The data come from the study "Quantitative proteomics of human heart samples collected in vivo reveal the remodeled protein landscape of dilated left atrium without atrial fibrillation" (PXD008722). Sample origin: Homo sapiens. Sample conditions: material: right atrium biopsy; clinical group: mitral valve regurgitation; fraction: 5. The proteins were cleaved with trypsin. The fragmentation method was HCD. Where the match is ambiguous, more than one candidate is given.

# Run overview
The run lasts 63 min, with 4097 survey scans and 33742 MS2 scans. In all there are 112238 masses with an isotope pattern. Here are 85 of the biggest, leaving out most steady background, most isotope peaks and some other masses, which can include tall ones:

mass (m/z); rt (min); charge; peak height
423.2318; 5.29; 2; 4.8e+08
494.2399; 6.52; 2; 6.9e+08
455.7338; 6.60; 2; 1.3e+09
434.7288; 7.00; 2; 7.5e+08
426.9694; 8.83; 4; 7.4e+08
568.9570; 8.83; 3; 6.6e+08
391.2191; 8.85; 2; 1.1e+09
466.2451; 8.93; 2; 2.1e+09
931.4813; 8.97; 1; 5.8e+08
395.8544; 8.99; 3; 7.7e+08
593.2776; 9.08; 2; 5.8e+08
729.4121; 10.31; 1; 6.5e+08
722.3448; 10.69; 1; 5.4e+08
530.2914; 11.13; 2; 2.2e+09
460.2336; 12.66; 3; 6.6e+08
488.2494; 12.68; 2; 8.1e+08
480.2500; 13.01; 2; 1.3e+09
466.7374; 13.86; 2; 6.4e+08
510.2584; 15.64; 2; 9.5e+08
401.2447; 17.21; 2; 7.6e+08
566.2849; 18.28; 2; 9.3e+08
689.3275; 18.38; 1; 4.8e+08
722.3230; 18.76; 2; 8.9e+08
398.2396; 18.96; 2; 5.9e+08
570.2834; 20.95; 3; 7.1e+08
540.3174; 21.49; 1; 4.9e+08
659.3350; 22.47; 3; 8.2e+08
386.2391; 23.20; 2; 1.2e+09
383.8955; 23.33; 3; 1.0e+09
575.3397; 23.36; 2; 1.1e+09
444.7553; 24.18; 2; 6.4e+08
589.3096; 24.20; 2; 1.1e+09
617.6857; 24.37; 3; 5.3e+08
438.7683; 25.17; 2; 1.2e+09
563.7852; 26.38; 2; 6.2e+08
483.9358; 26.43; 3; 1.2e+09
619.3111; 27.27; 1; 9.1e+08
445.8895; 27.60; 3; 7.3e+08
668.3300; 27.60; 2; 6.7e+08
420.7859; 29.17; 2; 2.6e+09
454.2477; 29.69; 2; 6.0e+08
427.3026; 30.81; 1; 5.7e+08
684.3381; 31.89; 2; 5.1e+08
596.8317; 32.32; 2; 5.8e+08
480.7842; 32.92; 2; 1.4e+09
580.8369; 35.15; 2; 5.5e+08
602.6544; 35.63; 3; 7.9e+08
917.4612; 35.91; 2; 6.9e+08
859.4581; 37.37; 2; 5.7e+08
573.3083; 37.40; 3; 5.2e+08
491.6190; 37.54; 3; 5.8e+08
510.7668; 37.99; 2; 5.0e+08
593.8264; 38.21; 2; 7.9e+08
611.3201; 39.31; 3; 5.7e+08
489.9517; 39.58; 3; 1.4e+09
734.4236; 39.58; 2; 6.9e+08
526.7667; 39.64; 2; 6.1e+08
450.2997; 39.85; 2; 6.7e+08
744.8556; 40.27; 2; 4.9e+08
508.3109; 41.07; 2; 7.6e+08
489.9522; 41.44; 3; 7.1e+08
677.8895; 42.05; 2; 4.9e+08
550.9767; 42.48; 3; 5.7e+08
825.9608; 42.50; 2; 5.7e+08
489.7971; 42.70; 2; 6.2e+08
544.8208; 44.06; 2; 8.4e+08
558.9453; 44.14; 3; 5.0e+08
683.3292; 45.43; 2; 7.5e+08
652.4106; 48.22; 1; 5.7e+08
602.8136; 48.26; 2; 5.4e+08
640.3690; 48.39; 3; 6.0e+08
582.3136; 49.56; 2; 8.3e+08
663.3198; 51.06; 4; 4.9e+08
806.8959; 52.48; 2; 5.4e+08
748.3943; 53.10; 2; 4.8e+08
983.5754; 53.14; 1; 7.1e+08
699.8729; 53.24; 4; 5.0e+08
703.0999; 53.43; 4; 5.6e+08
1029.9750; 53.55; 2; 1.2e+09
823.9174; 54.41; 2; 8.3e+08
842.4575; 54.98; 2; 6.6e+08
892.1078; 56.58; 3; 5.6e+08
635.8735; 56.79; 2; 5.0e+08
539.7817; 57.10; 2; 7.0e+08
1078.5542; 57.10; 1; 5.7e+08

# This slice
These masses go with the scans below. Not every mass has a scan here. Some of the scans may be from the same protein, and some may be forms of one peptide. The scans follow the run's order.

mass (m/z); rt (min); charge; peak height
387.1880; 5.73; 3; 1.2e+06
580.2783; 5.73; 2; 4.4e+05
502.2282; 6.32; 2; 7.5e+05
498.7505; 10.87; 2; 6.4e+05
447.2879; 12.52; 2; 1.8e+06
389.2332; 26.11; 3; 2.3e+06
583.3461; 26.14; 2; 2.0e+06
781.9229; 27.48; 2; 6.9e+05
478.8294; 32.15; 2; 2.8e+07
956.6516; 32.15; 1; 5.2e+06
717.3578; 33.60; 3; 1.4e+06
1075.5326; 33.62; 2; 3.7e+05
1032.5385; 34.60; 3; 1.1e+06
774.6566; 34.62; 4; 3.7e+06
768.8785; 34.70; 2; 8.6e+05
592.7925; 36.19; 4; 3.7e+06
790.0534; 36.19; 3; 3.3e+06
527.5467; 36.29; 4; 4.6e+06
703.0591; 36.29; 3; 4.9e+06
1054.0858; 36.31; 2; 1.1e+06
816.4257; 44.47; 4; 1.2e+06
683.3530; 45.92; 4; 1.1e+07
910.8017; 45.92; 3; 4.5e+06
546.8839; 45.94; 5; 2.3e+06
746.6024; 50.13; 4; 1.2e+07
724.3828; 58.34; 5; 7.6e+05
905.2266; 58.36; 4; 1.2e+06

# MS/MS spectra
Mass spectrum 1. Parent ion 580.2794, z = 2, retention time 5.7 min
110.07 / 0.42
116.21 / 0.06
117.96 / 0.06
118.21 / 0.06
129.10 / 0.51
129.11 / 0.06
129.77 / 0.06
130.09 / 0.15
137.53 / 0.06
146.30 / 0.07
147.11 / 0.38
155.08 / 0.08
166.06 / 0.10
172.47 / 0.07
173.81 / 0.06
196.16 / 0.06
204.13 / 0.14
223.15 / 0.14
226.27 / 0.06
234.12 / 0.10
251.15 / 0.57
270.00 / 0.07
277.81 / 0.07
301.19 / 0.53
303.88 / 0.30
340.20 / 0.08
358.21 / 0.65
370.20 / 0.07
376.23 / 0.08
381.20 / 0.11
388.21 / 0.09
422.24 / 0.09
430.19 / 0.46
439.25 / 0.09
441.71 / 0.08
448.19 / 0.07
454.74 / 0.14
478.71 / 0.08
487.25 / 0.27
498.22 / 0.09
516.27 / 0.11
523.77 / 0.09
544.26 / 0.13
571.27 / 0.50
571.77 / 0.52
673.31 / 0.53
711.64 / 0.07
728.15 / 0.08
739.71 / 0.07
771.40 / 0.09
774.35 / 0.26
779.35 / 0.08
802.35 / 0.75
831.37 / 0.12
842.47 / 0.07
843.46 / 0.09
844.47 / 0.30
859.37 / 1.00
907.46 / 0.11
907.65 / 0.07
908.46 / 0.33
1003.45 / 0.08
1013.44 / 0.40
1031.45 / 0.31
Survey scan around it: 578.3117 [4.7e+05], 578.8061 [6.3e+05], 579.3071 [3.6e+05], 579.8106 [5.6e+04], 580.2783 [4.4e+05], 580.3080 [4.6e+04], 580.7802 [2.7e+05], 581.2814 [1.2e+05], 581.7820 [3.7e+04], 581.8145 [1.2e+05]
Candidate peptides:
1. RSHYEEGPGK (0.99)
Protein: Cytochrome c oxidase subunit 7C, mitochondrial (COX7C, P15954)
Peak labels: {"y1": 147.11, "y2": 204.13, "y3": 301.19, "y4": 358.21, "y5": 487.25, "y7": 779.35, "y9": 1003.45, "b3": 381.20, "b4": 544.26, "b5": 673.31, "b6": 802.35, "b7": 859.37, "b7++": 430.19, "b8++": 478.71, "b9": 1013.44, "y1-H2O": 129.10, "y1-NH3": 130.09, "y4-H2O": 340.20, "b9-H2O++": 498.22, "a4": 516.27, "a6": 774.35, "a7": 831.37, "precursor-H2O++": 571.27, "precursor-NH3++": 571.77, "int GP": 155.08, "H immonium": 110.07}

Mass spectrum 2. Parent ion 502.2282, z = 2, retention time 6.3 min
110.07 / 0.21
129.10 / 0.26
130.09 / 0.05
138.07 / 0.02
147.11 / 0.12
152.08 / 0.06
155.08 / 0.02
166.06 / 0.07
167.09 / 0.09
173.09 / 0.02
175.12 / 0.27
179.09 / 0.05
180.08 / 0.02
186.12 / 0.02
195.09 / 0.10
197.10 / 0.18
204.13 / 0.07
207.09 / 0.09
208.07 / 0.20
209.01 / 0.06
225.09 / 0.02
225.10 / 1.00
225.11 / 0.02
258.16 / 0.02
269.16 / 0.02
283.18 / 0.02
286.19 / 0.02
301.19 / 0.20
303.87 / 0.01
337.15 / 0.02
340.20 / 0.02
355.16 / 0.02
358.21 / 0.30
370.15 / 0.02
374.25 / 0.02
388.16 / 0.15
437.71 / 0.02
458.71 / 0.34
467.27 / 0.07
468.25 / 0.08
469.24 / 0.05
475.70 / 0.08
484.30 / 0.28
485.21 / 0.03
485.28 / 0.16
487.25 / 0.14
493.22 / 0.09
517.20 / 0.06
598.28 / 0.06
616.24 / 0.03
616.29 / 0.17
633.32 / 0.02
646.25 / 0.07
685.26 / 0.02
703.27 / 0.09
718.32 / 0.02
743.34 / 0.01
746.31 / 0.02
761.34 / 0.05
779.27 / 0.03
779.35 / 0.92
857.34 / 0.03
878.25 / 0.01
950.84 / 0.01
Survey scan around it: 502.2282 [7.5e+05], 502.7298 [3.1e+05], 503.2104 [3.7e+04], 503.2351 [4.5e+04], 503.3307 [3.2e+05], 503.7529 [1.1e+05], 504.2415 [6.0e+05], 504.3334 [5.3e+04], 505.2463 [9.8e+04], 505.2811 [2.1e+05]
Compared with scan 1, this peptide measures about 156.10 Da lighter. The peaks in common include scan 1's y1, y2, y3, y4, y5 and y7. Moved by the same mass: that scan's b3 to 225.10 (b2 here), b4 to 388.16 (b3 here), b5 to 517.20 (b4 here), b6 to 646.25 (b5 here), b7 to 703.27 (b6 here).
Candidate peptides:
1. SHYEEGPGK (0.99)
Protein: Cytochrome c oxidase subunit 7C, mitochondrial (COX7C, P15954)
Peak labels: {"y1": 147.11, "y2": 204.13, "y3": 301.19, "y4": 358.21, "y5": 487.25, "y6": 616.29, "y7": 779.35, "y8++": 458.71, "b2": 225.10, "b3": 388.16, "b4": 517.20, "b5": 646.25, "b6": 703.27, "b8": 857.34, "y1-H2O": 129.10, "y1-NH3": 130.09, "y2-H2O": 186.12, "y3-H2O": 283.18, "y4-H2O": 340.20, "y5-H2O": 469.24, "y6-H2O": 598.28, "y7-H2O": 761.34, "b2-H2O": 207.09, "b3-H2O": 370.15, "b6-H2O": 685.26, "a2": 197.10, "precursor-H2O++": 493.22, "int GP": 155.08, "H immonium": 110.07}

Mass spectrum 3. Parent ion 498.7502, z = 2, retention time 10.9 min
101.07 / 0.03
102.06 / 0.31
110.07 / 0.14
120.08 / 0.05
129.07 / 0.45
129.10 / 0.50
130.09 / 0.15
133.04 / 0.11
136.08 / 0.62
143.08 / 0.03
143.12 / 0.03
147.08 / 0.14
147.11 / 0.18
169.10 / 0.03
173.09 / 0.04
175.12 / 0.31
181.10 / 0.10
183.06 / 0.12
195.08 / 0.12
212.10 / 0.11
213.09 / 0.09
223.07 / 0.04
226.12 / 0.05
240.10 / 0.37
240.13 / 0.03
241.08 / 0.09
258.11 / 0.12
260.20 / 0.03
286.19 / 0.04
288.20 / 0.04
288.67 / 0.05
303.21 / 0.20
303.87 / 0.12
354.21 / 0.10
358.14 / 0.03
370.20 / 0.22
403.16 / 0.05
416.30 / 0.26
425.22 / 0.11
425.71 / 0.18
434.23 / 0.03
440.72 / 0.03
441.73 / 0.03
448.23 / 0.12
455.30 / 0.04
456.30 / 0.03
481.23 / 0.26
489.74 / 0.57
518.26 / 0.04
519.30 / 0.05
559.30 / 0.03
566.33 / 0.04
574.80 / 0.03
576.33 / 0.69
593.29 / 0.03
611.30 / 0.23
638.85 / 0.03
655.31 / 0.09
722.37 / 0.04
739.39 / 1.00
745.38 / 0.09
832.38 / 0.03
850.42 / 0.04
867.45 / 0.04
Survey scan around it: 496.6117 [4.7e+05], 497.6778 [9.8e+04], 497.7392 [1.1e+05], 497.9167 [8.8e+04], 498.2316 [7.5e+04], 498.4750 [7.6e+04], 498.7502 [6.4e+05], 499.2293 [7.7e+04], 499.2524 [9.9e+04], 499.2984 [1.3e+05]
Candidate peptides:
1. EQYC[+57.0215]IRK (0.99)
Protein: PALM2-AKAP2 fusion protein (PALM2AKAP2, Q9Y2D5)
Peak labels: {"y1": 147.11, "y2": 303.21, "y3": 416.30, "y4": 576.33, "y4++": 288.67, "y5": 739.39, "y5++": 370.20, "y6": 867.45, "y6++": 434.23, "b2": 258.11, "y1-H2O": 129.10, "y1-NH3": 130.09, "y2-NH3": 286.19, "y4-NH3": 559.30, "y5-NH3": 722.37, "y6-NH3": 850.42, "y6-NH3++": 425.71, "b2-H2O": 240.10, "b2-NH3": 241.08, "b3-H2O": 403.16, "b6-H2O": 832.38, "a1": 102.06, "precursor-H2O++": 489.74, "int YC[+57.0215]IR": 593.29, "Q immonium": 101.07, "C(cam) immonium": 133.04, "Y immonium": 136.08}

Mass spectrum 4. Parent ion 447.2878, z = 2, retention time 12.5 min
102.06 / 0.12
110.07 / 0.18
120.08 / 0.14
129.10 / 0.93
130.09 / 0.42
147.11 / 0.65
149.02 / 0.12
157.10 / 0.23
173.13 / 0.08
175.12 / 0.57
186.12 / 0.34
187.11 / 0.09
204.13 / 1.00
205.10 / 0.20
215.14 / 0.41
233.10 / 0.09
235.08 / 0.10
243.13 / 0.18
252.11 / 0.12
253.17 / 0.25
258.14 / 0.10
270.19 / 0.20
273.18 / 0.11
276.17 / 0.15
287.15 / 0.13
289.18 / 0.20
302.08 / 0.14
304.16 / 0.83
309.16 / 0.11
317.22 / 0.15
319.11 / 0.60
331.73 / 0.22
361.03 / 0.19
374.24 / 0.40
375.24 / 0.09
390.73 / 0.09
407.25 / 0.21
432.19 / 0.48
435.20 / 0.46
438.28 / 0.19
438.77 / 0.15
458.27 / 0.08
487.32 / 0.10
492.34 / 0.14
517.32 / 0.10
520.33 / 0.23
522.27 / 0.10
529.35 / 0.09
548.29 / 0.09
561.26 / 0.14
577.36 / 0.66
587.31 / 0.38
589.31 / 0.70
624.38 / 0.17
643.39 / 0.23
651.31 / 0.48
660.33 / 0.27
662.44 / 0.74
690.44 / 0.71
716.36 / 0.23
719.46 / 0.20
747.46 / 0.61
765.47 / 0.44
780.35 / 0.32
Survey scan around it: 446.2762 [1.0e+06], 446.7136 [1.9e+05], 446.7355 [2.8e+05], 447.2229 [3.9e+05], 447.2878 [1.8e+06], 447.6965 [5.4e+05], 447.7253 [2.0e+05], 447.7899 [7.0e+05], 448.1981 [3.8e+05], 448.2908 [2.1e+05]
Candidate peptides:
1. LRHLGLGK (0.99)
Protein: Dipeptidyl peptidase 3 (DPP3, Q9NY33)
Peak labels: {"y1": 147.11, "y2": 204.13, "y3": 317.22, "y4": 374.24, "y5": 487.32, "y6": 624.38, "b2": 270.19, "b3": 407.25, "b4": 520.33, "b5": 577.36, "b5++": 289.18, "b6": 690.44, "b7": 747.46, "y1-H2O": 129.10, "y1-NH3": 130.09, "y2-H2O": 186.12, "y2-NH3": 187.11, "b2-NH3": 253.17, "a4": 492.34, "a6": 662.44, "a7": 719.46, "precursor-H2O++": 438.28, "precursor-NH3++": 438.77, "H immonium": 110.07}

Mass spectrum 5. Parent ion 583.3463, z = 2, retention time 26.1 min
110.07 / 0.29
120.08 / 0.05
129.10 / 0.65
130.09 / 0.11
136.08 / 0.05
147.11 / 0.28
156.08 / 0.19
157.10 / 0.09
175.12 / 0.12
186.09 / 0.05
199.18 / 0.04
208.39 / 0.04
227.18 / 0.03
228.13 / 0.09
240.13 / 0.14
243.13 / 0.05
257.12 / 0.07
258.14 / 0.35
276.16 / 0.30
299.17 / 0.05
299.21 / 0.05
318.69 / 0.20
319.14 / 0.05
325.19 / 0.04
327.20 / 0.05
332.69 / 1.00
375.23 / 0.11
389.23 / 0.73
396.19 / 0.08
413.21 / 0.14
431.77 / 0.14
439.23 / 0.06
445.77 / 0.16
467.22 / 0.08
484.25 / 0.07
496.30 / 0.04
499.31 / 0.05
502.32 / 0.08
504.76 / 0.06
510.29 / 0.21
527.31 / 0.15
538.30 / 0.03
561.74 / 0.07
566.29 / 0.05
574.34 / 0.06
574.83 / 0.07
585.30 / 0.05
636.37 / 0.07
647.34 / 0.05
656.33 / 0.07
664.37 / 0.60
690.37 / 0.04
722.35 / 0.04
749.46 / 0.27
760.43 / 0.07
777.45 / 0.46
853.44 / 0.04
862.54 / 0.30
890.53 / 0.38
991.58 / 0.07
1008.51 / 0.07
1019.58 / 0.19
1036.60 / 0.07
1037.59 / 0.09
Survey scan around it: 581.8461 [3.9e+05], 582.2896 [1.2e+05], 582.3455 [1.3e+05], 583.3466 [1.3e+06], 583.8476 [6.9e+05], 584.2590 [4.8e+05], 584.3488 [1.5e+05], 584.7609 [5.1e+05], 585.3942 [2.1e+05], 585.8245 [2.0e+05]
Candidate peptides:
1. RLWAHLIEK (0.99)
Protein: Methylmalonyl-CoA mutase, mitochondrial (MMUT, P22033)
Peak labels: {"y1": 147.11, "y2": 276.16, "y4": 502.32, "b4": 527.31, "b5": 664.37, "b5++": 332.69, "b6": 777.45, "b6++": 389.23, "b7": 890.53, "b7++": 445.77, "b8": 1019.58, "b8++": 510.29, "y1-H2O": 129.10, "y1-NH3": 130.09, "y2-H2O": 258.14, "b5-NH3": 647.34, "b6-NH3": 760.43, "a4": 499.31, "a5": 636.37, "a6": 749.46, "a7": 862.54, "a8": 991.58, "precursor-H2O++": 574.34, "precursor-NH3++": 574.83, "int LI-CO": 199.18, "int LI": 227.18, "int IE": 243.13, "H immonium": 110.07}

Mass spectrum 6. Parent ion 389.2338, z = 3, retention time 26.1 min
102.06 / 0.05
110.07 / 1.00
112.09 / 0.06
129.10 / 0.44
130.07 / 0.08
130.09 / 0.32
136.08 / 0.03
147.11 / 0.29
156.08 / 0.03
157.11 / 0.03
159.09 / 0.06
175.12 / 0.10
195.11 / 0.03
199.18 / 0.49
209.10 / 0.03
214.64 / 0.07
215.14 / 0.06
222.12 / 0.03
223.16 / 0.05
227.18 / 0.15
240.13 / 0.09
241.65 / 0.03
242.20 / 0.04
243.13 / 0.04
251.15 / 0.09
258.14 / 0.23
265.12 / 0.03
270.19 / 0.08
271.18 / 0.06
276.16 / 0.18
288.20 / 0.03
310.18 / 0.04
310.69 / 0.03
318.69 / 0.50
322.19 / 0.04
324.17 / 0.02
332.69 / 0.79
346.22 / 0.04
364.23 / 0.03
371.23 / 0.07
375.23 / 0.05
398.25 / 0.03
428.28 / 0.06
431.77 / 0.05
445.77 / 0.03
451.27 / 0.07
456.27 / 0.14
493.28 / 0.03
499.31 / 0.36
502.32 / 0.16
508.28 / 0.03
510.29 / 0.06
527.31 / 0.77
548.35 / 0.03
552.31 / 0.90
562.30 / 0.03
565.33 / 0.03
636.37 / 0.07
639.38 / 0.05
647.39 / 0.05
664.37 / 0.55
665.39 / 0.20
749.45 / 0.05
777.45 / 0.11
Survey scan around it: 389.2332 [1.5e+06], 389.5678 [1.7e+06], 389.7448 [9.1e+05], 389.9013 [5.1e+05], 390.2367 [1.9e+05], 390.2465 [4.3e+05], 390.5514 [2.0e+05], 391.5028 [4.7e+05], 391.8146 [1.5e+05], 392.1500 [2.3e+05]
The same neutral mass as scan 5, in a different charge state and at about the same time. Recurring here: that scan's b5, b5++, b6, b7++, b8++, y1, y2 and y4.
Candidate peptides:
1. RLWAHLIEK (0.99)
Protein: Methylmalonyl-CoA mutase, mitochondrial (MMUT, P22033)
Peak labels: {"y1": 147.11, "y2": 276.16, "y4": 502.32, "y5": 639.38, "b2": 270.19, "b3": 456.27, "b4": 527.31, "b5": 664.37, "b5++": 332.69, "b6": 777.45, "b7++": 445.77, "b8++": 510.29, "y1-H2O": 129.10, "y1-NH3": 130.09, "y2-H2O": 258.14, "y3-H2O": 371.23, "b5-NH3++": 324.17, "a2": 242.20, "a3": 428.28, "a4": 499.31, "a5": 636.37, "a6": 749.45, "int LI-CO": 199.18, "int AH": 209.10, "int IE-CO": 215.14, "int HL-CO": 223.16, "int LI": 227.18, "int IE": 243.13, "int HL": 251.15, "int AHL": 322.19, "int HLI": 364.23, "int HLIE": 493.28, "E immonium": 102.06, "H immonium": 110.07, "R-NH3 immonium": 112.09, "W immonium": 159.09}

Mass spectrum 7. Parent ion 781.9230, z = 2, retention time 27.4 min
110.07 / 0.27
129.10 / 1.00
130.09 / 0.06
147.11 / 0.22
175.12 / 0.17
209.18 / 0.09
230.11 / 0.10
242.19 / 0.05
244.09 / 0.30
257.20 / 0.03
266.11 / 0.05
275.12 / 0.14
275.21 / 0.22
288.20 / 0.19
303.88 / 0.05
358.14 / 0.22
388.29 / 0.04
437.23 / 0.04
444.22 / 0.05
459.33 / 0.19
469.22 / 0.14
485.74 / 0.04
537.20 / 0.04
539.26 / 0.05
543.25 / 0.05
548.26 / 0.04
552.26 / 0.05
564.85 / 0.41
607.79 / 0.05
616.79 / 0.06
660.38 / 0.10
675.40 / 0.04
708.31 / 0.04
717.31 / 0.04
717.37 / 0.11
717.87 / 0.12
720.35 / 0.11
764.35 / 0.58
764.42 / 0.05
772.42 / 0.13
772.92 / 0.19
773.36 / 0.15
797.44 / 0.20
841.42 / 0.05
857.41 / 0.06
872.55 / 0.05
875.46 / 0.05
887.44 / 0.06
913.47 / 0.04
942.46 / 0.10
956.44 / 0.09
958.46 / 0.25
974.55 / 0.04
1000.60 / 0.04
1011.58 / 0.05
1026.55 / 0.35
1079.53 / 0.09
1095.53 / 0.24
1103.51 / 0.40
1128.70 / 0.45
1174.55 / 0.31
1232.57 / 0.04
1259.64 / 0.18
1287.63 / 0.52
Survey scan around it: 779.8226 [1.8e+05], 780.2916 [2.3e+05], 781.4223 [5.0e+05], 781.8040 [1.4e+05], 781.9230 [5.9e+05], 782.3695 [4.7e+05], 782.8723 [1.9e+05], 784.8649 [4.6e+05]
Candidate peptides:
1. ARC[+57.0215]TVGEITDALKK selected as M+1 (0.85)
Protein: Methylmalonyl-CoA mutase, mitochondrial (MMUT, P22033)
Peak labels: {"y1": 147.11, "y2": 275.21, "y3": 388.29, "y4": 459.33, "y6": 675.40, "y9": 974.55, "b8": 887.44, "b8++": 444.22, "b10": 1103.51, "b10++": 552.26, "b11": 1174.55, "b12": 1287.63, "y1-H2O": 129.10, "y1-NH3": 130.09, "y2-H2O": 257.20, "b9-H2O++": 485.74, "b10-H2O++": 543.25, "a12": 1259.64, "precursor-H2O++": 772.42, "precursor-H2O++ isotope": 772.92}

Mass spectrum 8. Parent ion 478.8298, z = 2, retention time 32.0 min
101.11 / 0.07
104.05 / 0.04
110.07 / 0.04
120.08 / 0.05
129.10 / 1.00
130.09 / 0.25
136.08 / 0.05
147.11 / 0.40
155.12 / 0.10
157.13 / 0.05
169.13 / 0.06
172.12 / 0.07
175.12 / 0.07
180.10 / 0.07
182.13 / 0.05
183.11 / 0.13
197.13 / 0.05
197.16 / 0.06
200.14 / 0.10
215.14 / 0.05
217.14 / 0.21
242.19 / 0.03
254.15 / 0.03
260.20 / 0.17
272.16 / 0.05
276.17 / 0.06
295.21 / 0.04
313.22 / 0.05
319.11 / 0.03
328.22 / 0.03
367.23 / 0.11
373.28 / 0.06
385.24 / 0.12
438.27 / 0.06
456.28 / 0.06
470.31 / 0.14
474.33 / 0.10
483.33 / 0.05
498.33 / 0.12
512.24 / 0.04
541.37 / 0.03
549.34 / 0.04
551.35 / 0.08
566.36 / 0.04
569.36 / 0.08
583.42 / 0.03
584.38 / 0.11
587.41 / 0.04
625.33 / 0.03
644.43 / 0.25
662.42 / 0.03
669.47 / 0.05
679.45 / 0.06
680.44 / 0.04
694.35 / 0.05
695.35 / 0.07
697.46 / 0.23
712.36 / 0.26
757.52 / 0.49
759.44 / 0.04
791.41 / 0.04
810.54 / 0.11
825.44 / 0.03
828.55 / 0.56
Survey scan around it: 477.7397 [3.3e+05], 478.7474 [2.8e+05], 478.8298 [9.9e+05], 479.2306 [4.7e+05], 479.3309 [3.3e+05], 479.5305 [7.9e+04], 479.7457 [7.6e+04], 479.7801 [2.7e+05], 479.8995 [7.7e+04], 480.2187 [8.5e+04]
Candidate peptides:
1. KALGITLIK (0.99)
Protein: Glycerol-3-phosphate dehydrogenase 1-like protein (GPD1L, Q8N335)
Peak labels: {"y1": 147.11, "y2": 260.20, "y3": 373.28, "y4": 474.33, "y5": 587.41, "y6": 644.43, "y7": 757.52, "y8": 828.55, "b2": 200.14, "b3": 313.22, "b5": 483.33, "b6": 584.38, "b7": 697.46, "b8": 810.54, "y1-H2O": 129.10, "y1-NH3": 130.09, "y2-H2O": 242.19, "b2-H2O": 182.13, "b2-NH3": 183.11, "b3-H2O": 295.21, "b6-H2O": 566.36, "b7-H2O": 679.45, "b7-NH3": 680.44, "a1": 101.11, "a7": 669.47, "precursor-NH3++": 470.31, "int IT-H2O": 197.13, "int IT": 215.14, "int GIT-H2O": 254.15, "int GIT": 272.16, "int ITL": 328.22, "int LGIT": 385.24}

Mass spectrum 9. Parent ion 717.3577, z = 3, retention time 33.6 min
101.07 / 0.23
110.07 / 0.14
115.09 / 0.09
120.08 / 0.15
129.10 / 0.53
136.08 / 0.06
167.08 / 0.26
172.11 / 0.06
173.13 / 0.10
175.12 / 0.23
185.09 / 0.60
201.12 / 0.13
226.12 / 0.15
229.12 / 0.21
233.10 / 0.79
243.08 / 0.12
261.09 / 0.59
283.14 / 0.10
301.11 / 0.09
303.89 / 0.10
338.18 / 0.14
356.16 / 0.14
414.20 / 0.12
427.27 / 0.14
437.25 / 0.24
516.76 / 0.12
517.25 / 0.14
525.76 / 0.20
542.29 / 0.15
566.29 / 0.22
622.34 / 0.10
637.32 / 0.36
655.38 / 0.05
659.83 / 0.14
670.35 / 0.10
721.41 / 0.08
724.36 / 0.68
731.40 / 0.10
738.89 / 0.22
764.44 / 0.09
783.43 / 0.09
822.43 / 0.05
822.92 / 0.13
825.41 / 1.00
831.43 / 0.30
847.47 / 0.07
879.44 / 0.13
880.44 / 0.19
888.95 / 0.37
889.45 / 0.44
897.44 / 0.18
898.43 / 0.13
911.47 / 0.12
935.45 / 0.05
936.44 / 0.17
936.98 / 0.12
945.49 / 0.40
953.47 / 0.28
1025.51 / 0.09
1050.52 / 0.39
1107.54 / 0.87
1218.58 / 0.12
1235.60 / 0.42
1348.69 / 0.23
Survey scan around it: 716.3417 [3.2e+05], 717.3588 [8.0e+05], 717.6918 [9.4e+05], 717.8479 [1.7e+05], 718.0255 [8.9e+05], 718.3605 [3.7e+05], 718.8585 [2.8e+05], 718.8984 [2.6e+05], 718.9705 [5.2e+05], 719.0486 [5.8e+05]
Candidate peptides:
1. EMLN[+0.9840]GQKLQGPQTSAEVYR (0.99)
Protein: Glycerol-3-phosphate dehydrogenase 1-like protein (GPD1L, Q8N335)
Peak labels: {"y1": 175.12, "y2": 338.18, "y3": 437.25, "y4": 566.29, "y5": 637.32, "y6": 724.36, "y7": 825.41, "y8": 953.47, "y9": 1050.52, "y9++": 525.76, "y10": 1107.54, "y11": 1235.60, "y12": 1348.69, "y13++": 738.89, "y15++": 831.43, "y16++": 888.95, "y17++": 945.49, "b2": 261.09, "y8-H2O": 935.45, "y8-NH3": 936.44, "y9-H2O++": 516.76, "y9-NH3++": 517.25, "y11-NH3": 1218.58, "y15-H2O++": 822.43, "y15-NH3++": 822.92, "y16-NH3++": 880.44, "y17-NH3++": 936.98, "b2-H2O": 243.08, "b3-H2O": 356.16, "b8-H2O": 897.44, "b8-NH3": 898.43, "b9-H2O": 1025.51, "a2": 233.10, "int LN[+0.9840]-CO": 201.12, "int PQ": 226.12, "int LN[+0.9840]": 229.12, "int QGP": 283.14, "int N[+0.9840]GQ": 301.11, "int LN[+0.9840]GQ": 414.20, "int GQKL": 427.27, "Q immonium": 101.07, "Y immonium": 136.08, "y16++ isotope": 889.45}

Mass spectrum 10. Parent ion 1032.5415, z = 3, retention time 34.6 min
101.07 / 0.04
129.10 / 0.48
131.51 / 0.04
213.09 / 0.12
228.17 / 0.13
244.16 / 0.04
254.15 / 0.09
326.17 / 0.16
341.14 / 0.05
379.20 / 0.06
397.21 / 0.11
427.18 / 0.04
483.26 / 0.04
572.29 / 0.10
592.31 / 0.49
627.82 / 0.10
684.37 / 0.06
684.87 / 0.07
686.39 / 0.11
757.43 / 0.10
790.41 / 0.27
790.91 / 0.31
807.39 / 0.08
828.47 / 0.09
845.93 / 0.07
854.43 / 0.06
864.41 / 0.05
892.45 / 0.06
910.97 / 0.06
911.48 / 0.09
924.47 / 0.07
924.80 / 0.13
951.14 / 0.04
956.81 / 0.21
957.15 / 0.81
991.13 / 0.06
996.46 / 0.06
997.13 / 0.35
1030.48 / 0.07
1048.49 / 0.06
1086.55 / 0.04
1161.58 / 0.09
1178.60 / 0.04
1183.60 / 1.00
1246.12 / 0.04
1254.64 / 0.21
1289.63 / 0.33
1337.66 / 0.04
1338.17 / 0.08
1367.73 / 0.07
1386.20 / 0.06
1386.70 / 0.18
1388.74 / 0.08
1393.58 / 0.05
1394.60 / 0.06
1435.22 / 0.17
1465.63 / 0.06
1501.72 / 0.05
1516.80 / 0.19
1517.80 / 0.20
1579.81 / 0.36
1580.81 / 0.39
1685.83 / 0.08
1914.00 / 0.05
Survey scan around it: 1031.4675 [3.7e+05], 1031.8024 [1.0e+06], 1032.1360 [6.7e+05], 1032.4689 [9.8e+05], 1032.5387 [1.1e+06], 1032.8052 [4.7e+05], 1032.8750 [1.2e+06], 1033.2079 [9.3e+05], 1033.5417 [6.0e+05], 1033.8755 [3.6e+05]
Candidate peptides:
1. VKPPPSPTTEGPSLQPDLAPEEAAGTQRPK (0.90)
Protein: PALM2-AKAP2 fusion protein (PALM2AKAP2, Q9Y2D5)
Peak labels: {"y2": 244.16, "y6": 686.39, "y7": 757.43, "y8": 828.47, "y10": 1086.55, "y11": 1183.60, "y11++": 592.31, "y12": 1254.64, "y12++": 627.82, "y13": 1367.73, "y13++": 684.37, "y15": 1579.81, "y15++": 790.41, "y16++": 854.43, "y17++": 910.97, "y27++": 1386.20, "y27+++": 924.47, "y28+++": 956.81, "b2": 228.17, "b14": 1388.74, "b15": 1516.80, "y1-H2O": 129.10, "y16-NH3++": 845.93, "b23-NH3++": 1161.58, "int PDL": 326.17, "int QPD": 341.14, "int PPPS": 379.20, "int PDLA": 397.21, "int APEE": 427.18, "Q immonium": 101.07, "y13++ isotope": 684.87, "y15++ isotope": 790.91, "y17++ isotope": 911.48, "y27+++ isotope": 924.80, "y27++ isotope": 1386.70, "b15 isotope": 1517.80, "y15 isotope": 1580.81}

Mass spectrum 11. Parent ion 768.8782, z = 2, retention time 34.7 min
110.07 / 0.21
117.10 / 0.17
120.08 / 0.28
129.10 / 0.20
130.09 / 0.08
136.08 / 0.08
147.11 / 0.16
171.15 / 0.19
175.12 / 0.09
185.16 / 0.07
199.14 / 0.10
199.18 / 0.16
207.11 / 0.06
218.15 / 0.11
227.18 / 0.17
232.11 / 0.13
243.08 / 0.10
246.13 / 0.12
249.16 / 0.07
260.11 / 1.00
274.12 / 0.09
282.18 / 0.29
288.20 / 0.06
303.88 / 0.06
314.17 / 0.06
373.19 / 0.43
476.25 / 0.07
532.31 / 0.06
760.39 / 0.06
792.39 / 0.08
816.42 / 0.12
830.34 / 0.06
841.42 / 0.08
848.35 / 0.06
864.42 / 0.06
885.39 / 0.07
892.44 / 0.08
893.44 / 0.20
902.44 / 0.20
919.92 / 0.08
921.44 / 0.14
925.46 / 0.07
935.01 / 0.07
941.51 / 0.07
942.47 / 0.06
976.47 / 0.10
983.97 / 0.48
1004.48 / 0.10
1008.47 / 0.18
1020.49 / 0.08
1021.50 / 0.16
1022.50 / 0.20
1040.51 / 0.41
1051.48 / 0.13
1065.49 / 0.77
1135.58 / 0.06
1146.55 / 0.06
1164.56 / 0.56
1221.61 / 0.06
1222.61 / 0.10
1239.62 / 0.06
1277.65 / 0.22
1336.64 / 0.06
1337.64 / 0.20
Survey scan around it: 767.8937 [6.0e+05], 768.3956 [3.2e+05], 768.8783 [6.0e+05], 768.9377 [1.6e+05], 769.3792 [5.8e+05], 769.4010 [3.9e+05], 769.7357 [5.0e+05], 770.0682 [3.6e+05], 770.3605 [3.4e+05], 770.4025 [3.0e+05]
Candidate peptides:
1. VC[+57.0215]IVGSGNW[+31.9898]GSAVAK (0.85)
Protein: Glycerol-3-phosphate dehydrogenase 1-like protein (GPD1L, Q8N335)
Peak labels: {"y1": 147.11, "y2": 218.15, "y6": 532.31, "y8": 864.42, "y9": 921.44, "y10": 1008.47, "y11": 1065.49, "y12": 1164.56, "y13": 1277.65, "b2": 260.11, "b3": 373.19, "y1-H2O": 129.10, "y1-NH3": 130.09, "y12-H2O": 1146.55, "a2": 232.11}

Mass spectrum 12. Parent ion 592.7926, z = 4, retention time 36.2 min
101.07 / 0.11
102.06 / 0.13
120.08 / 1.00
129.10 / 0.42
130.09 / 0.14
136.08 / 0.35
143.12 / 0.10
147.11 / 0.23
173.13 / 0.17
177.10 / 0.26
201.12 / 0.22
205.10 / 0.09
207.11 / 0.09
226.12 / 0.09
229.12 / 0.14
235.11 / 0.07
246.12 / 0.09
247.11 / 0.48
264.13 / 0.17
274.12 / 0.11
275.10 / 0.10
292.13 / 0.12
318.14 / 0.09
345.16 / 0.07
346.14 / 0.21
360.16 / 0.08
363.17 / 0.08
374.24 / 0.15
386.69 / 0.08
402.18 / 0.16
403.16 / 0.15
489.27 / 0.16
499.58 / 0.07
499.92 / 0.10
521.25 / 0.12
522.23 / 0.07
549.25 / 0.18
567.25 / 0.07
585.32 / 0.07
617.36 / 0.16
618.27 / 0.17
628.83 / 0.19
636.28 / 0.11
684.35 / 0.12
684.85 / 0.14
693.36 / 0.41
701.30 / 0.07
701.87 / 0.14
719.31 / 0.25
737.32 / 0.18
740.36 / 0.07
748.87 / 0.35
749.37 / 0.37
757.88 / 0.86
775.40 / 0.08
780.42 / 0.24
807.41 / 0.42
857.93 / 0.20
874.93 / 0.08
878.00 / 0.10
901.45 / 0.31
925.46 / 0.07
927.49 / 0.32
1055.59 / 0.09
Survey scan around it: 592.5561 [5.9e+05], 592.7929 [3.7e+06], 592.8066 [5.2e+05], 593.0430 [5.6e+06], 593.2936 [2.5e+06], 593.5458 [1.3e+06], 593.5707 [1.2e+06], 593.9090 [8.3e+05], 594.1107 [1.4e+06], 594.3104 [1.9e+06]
Candidate peptides:
1. QYAGFSTVEESNKFYKDNIK (0.99)
Protein: Methylmalonyl-CoA mutase, mitochondrial (MMUT, P22033)
Peak labels: {"y1": 147.11, "y3": 374.24, "y4": 489.27, "y5": 617.36, "y6": 780.42, "y7": 927.49, "y8": 1055.59, "y9++": 585.32, "y10++": 628.83, "y11++": 693.36, "y12++": 757.88, "y13++": 807.41, "y14++": 857.93, "y15++": 901.45, "b2": 292.13, "b3": 363.17, "b5": 567.25, "y1-H2O": 129.10, "y1-NH3": 130.09, "y11-H2O++": 684.35, "y12-H2O++": 748.87, "y12-NH3++": 749.37, "b2-H2O": 274.12, "b2-NH3": 275.10, "b3-H2O": 345.16, "b3-NH3": 346.14, "b4-H2O": 402.18, "b4-NH3": 403.16, "b5-H2O": 549.25, "b6-H2O": 636.28, "b7-H2O": 737.32, "a1": 101.07, "a2": 264.13, "int TV-CO": 173.13, "int GF-CO": 177.10, "int TV": 201.12, "int GF": 205.10, "int YA-CO": 207.11, "int VE": 229.12, "int YA": 235.11, "E immonium": 102.06, "F immonium": 120.08, "Y immonium": 136.08, "y11-H2O++ isotope": 684.85}

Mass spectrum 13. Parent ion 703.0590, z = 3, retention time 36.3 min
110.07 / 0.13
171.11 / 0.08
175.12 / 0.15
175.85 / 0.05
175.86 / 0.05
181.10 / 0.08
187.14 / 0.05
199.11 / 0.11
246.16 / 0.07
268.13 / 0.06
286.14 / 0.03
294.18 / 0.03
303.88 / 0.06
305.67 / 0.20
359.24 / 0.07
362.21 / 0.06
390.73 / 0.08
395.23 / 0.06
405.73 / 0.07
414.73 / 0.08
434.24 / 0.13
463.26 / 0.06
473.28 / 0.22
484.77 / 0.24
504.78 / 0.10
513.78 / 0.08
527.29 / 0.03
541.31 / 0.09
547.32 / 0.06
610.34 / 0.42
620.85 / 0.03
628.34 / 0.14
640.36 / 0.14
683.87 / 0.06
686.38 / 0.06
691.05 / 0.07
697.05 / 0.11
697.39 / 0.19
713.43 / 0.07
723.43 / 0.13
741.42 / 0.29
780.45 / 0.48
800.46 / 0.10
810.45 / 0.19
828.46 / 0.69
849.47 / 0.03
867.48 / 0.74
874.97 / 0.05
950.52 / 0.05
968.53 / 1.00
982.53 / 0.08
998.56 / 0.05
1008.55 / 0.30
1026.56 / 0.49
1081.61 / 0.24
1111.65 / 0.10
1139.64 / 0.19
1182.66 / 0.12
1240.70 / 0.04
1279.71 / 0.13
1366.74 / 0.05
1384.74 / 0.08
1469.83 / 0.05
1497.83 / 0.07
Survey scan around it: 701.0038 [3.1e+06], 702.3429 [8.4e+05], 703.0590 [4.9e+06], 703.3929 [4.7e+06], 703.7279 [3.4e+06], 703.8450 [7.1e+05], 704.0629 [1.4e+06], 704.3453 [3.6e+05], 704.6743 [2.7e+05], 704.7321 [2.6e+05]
Candidate peptides:
1. LREQTLSPTITSGLHNIAR (0.99)
Protein: Protein transport protein Sec31A (SEC31A, O94979)
Peak labels: {"y1": 175.12, "y2": 246.16, "y3": 359.24, "y4": 473.28, "y5": 610.34, "y5++": 305.67, "y6": 723.43, "y6++": 362.21, "y7": 780.45, "y7++": 390.73, "y8": 867.48, "y8++": 434.24, "y9": 968.53, "y9++": 484.77, "y10": 1081.61, "y10++": 541.31, "y11": 1182.66, "y12": 1279.71, "y12++": 640.36, "y13": 1366.74, "y13++": 683.87, "b4": 527.29, "b5": 628.34, "b6": 741.42, "b7": 828.46, "b7++": 414.73, "b8++": 463.26, "b9": 1026.56, "b9++": 513.78, "b10": 1139.64, "b11": 1240.70, "b11++": 620.85, "b13": 1384.74, "b14": 1497.83, "b16++": 874.97, "y8-H2O": 849.47, "y9-H2O": 950.52, "b7-H2O": 810.45, "b7-H2O++": 405.73, "b9-H2O": 1008.55, "b9-H2O++": 504.78, "a6": 713.43, "a7": 800.46, "a9": 998.56, "a10": 1111.65, "a14": 1469.83, "precursor-H2O+++": 697.05, "precursor-NH3+++": 697.39, "int GL": 171.11, "int PT-H2O": 181.10, "int PT": 199.11, "int SPT-H2O": 268.13, "int SPT": 286.14, "H immonium": 110.07}

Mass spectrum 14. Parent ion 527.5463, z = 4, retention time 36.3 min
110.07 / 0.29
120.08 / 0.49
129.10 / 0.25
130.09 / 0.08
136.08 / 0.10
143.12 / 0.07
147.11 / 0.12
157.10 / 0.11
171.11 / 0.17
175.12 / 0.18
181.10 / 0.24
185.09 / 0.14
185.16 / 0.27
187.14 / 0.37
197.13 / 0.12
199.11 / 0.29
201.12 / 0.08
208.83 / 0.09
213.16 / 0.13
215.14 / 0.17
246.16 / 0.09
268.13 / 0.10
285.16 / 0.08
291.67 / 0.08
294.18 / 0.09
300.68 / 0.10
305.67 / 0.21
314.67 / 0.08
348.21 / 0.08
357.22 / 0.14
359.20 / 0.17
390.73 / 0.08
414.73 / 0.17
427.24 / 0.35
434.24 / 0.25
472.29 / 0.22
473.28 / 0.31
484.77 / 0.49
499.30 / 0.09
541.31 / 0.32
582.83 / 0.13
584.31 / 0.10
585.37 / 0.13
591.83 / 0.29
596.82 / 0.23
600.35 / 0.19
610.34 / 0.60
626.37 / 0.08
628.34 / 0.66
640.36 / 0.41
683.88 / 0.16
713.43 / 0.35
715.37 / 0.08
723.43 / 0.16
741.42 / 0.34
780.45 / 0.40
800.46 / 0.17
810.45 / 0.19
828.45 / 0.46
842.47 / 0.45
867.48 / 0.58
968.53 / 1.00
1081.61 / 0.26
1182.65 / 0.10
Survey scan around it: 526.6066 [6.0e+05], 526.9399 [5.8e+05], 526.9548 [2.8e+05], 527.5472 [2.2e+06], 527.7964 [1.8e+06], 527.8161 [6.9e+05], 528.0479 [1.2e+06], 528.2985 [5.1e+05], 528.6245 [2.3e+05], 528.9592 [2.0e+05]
Same neutral mass as scan 13, at another charge and at about the same time. The peaks in common include that scan's y8++, y9, y9++, y10, y10++, y11, y12++ and y13++.
Candidate peptides:
1. LREQTLSPTITSGLHNIAR (0.99)
Protein: Protein transport protein Sec31A (SEC31A, O94979)
Peak labels: {"y1": 175.12, "y2": 246.16, "y4": 473.28, "y5": 610.34, "y5++": 305.67, "y6": 723.43, "y7": 780.45, "y7++": 390.73, "y8": 867.48, "y8++": 434.24, "y9": 968.53, "y9++": 484.77, "y10": 1081.61, "y10++": 541.31, "y11": 1182.65, "y11++": 591.83, "y12++": 640.36, "y12+++": 427.24, "y13++": 683.88, "b5": 628.34, "b5++": 314.67, "b6": 741.42, "b7": 828.45, "b7++": 414.73, "y11-H2O++": 582.83, "b7-H2O": 810.45, "a5": 600.35, "a7": 800.46, "int GL-CO": 143.12, "int SP-CO": 157.10, "int GL": 171.11, "int PT-H2O": 181.10, "int SP": 185.09, "int TL-CO": 187.14, "int TL-H2O": 197.13, "int PT": 199.11, "int LS": 201.12, "int TL": 215.14, "H immonium": 110.07}
Further peaks fit a co-eluting peptide: LVEQLLSPR, 2+, precursor 527.82. Ions: b2 213.16, y3 359.20, y4 472.29, y5 585.37, y6 713.43, y7 842.47

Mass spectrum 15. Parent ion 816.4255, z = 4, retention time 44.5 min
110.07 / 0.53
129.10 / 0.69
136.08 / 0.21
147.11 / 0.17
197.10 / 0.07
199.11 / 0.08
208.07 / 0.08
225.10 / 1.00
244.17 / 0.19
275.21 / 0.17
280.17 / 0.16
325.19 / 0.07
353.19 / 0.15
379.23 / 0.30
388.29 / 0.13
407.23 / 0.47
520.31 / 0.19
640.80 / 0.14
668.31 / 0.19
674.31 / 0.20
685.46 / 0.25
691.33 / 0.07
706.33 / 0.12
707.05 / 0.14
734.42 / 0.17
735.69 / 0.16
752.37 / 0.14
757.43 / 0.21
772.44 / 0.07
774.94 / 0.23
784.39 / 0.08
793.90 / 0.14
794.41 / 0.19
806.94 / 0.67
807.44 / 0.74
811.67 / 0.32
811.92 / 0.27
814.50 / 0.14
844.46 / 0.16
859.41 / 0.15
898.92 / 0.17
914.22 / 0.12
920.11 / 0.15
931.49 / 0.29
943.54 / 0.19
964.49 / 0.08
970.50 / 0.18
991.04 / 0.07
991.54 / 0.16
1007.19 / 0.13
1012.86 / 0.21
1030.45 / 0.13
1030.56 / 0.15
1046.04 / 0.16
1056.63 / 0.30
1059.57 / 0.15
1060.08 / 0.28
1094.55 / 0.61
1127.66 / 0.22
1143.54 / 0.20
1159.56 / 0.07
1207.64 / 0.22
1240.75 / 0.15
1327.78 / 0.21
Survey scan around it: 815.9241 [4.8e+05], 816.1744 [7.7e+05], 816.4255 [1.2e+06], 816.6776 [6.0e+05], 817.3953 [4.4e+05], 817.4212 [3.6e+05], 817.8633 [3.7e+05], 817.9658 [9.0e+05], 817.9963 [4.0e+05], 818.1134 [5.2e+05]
Candidate peptides:
1. SHKNVADDYIHTAAC[+57.0215]LHSLALEEPTVIKK selected as M+2 (0.99)
Protein: Sorting nexin-5 (SNX5, Q9Y5X3)
Peak labels: {"y1": 147.11, "y2": 275.21, "y3": 388.29, "y6": 685.46, "y7": 814.50, "y8": 943.54, "y9": 1056.63, "y10": 1127.66, "y11": 1240.75, "y12": 1327.78, "y18++": 991.04, "y19++": 1059.57, "y27+++": 1012.86, "b2": 225.10, "b3": 353.19, "b7": 752.37, "b9": 1030.45, "b10": 1143.54, "b11++": 640.80, "b12++": 691.33, "b16++": 898.92, "b18+++": 674.31, "b20+++": 735.69, "b21++": 1159.56, "b23+++": 859.41, "y1-H2O": 129.10, "a2": 197.10, "precursor-NH3++++": 811.67, "int PT": 199.11, "H immonium": 110.07, "Y immonium": 136.08, "precursor-NH3++++ isotope": 811.92, "y18++ isotope": 991.54, "y19++ isotope": 1060.08}

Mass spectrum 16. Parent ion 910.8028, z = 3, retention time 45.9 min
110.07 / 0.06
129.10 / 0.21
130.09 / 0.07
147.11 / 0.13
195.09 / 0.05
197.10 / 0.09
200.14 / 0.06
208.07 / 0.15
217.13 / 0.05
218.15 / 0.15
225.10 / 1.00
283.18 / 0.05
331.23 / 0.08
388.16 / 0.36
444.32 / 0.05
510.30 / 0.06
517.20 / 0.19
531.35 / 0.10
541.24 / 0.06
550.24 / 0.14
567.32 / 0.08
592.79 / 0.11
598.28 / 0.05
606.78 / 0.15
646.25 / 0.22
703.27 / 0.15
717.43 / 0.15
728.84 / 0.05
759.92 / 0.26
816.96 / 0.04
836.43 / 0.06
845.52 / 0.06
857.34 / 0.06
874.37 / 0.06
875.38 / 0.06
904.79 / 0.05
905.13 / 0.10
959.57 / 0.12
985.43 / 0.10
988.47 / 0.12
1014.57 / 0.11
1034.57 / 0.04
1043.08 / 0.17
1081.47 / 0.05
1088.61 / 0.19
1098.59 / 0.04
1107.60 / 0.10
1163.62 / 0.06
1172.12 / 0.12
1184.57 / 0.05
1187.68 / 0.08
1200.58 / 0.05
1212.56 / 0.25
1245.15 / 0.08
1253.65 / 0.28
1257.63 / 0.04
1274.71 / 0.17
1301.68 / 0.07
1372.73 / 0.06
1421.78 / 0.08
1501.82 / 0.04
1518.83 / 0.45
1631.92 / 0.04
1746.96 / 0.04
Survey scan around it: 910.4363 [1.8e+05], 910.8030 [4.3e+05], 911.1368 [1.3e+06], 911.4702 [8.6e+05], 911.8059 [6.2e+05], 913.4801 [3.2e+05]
Relative to scan 2, this peptide measures about 1726.94 Da heavier. The peaks in common include scan 2's b2, b3, b4, b5, b6, b8 and y1.
Candidate peptides:
1. SHYEEGPGKNLPFSVENKWSLLAK (0.99)
Protein: Cytochrome c oxidase subunit 7C, mitochondrial (COX7C, P15954)
Peak labels: {"y1": 147.11, "y2": 218.15, "y3": 331.23, "y4": 444.32, "y5": 531.35, "y6": 717.43, "y7": 845.52, "y8": 959.57, "y9": 1088.61, "y10": 1187.68, "y11": 1274.71, "y12": 1421.78, "y13": 1518.83, "y13++": 759.92, "y14": 1631.92, "y18++": 1014.57, "y19++": 1043.08, "y20++": 1107.60, "y21++": 1172.12, "y22++": 1253.65, "b2": 225.10, "b3": 388.16, "b4": 517.20, "b5": 646.25, "b6": 703.27, "b8": 857.34, "b9": 985.43, "b10++": 550.24, "b11": 1212.56, "b11++": 606.78, "b13++": 728.84, "b21++": 1200.58, "y1-H2O": 129.10, "y1-NH3": 130.09, "y2-H2O": 200.14, "y19-NH3++": 1034.57, "y20-H2O++": 1098.59, "y22-NH3++": 1245.15, "b10-H2O": 1081.47, "b10-H2O++": 541.24, "b11-NH3++": 598.28, "a2": 197.10, "a11": 1184.57, "precursor-H2O+++": 904.79, "precursor-NH3+++": 905.13, "int PGK": 283.18, "int PGKNL": 510.30, "H immonium": 110.07}

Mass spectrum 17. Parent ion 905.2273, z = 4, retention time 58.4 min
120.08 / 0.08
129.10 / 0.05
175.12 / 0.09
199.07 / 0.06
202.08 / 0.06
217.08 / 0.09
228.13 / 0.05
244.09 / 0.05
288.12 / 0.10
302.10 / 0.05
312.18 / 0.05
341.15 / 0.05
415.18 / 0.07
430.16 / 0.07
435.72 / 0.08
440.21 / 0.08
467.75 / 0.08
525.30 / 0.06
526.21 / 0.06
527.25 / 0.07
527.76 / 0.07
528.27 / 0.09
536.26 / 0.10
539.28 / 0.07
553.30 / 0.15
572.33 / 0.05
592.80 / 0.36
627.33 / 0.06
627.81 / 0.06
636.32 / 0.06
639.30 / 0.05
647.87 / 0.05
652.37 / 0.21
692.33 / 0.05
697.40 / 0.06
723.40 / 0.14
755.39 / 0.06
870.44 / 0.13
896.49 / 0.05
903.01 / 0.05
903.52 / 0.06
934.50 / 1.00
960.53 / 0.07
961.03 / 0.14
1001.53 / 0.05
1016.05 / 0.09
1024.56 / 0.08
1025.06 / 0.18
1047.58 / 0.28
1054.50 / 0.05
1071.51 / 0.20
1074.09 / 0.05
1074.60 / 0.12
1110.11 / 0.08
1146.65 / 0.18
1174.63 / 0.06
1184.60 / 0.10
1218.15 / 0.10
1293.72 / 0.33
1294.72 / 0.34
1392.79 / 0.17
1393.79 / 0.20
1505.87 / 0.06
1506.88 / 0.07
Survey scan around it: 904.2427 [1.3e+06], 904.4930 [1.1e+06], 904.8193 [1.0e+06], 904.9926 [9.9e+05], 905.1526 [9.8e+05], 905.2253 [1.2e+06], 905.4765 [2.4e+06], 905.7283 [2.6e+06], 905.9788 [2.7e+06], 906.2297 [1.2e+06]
Candidate peptides:
1. LPENVVAM[+15.9949]SNLSEAVQDADLLVFVIPHQFIHR (0.95)
Protein: Glycerol-3-phosphate dehydrogenase 1-like protein (GPD1L, Q8N335)
Peak labels: {"y1": 175.12, "y2": 312.18, "y4": 572.33, "y7": 934.50, "y7++": 467.75, "y8": 1047.58, "y9": 1146.65, "y10": 1293.72, "y11": 1392.79, "y12": 1505.87, "y15++": 903.01, "y16++": 960.53, "y17++": 1024.56, "y18++": 1074.09, "b5": 553.30, "b6": 652.37, "b7": 723.40, "b8": 870.44, "b10": 1071.51, "b11": 1184.60, "y17-NH3++": 1016.05, "b10-NH3": 1054.50, "a5": 525.30, "int SE-H2O": 199.07, "int SN": 202.08, "int SE": 217.08, "int NL": 228.13, "int EN": 244.09, "int SEA": 288.12, "int DAD": 302.10, "int PEN": 341.15, "int DADL": 415.18, "int QDAD": 430.16, "int PENV": 440.21, "int PENVV": 539.28, "F immonium": 120.08, "y15++ isotope": 903.52, "y16++ isotope": 961.03, "y17++ isotope": 1025.06, "y18++ isotope": 1074.60, "y10 isotope": 1294.72, "y11 isotope": 1393.79, "y12 isotope": 1506.88}

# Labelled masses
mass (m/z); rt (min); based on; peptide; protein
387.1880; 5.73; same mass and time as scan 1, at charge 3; RSHYEEGPGK; COX7C
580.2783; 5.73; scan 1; RSHYEEGPGK; COX7C
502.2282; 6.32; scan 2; SHYEEGPGK; COX7C
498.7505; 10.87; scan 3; EQYC[+57.0215]IRK; PALM2AKAP2
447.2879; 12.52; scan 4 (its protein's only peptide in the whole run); LRHLGLGK; DPP3 (rests on one peptide)
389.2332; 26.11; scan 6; RLWAHLIEK; MMUT
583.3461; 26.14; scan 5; RLWAHLIEK; MMUT
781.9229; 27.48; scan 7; ARC[+57.0215]TVGEITDALKK selected as M+1; MMUT
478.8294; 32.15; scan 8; KALGITLIK; GPD1L
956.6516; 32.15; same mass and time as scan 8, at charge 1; KALGITLIK; GPD1L
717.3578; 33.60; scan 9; EMLN[+0.9840]GQKLQGPQTSAEVYR; GPD1L
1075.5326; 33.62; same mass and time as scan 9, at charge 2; EMLN[+0.9840]GQKLQGPQTSAEVYR; GPD1L
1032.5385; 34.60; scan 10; VKPPPSPTTEGPSLQPDLAPEEAAGTQRPK; PALM2AKAP2
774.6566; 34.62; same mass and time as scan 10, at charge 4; VKPPPSPTTEGPSLQPDLAPEEAAGTQRPK; PALM2AKAP2
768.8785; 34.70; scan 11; VC[+57.0215]IVGSGNW[+31.9898]GSAVAK; GPD1L
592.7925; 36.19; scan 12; QYAGFSTVEESNKFYKDNIK; MMUT
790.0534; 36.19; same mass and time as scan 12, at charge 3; QYAGFSTVEESNKFYKDNIK; MMUT
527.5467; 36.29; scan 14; LREQTLSPTITSGLHNIAR; SEC31A
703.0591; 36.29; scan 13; LREQTLSPTITSGLHNIAR; SEC31A
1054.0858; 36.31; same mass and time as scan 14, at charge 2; LREQTLSPTITSGLHNIAR; SEC31A
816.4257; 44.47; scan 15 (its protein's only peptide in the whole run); SHKNVADDYIHTAAC[+57.0215]LHSLALEEPTVIKK selected as M+2; SNX5 (rests on one peptide)
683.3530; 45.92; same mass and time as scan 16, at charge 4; SHYEEGPGKNLPFSVENKWSLLAK; COX7C
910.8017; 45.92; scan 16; SHYEEGPGKNLPFSVENKWSLLAK; COX7C
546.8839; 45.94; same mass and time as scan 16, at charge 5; SHYEEGPGKNLPFSVENKWSLLAK; COX7C
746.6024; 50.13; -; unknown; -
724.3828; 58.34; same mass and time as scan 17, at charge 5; LPENVVAM[+15.9949]SNLSEAVQDADLLVFVIPHQFIHR; GPD1L
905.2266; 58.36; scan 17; LPENVVAM[+15.9949]SNLSEAVQDADLLVFVIPHQFIHR; GPD1L

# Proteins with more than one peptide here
- Scans 1, 2 and 16: 3 peptides of Cytochrome c oxidase subunit 7C, mitochondrial (COX7C, P15954). These scans cover residues 16-40 of its 63 residues.
- Scans 3 and 10: 2 peptides of PALM2-AKAP2 fusion protein (PALM2AKAP2, Q9Y2D5). These scans cover residues 433-439 and 1004-1033 of its 1103 residues.
- Scans 5, 6, 7 and 12: 3 peptides of Methylmalonyl-CoA mutase, mitochondrial (MMUT, P22033). These scans cover residues 109-128, 327-335 and 558-571 of its 750 residues.
- Scans 8, 9, 11 and 17: 4 peptides of Glycerol-3-phosphate dehydrogenase 1-like protein (GPD1L, Q8N335). These scans cover residues 8-22, 71-102, 114-122 and 292-310 of its 351 residues.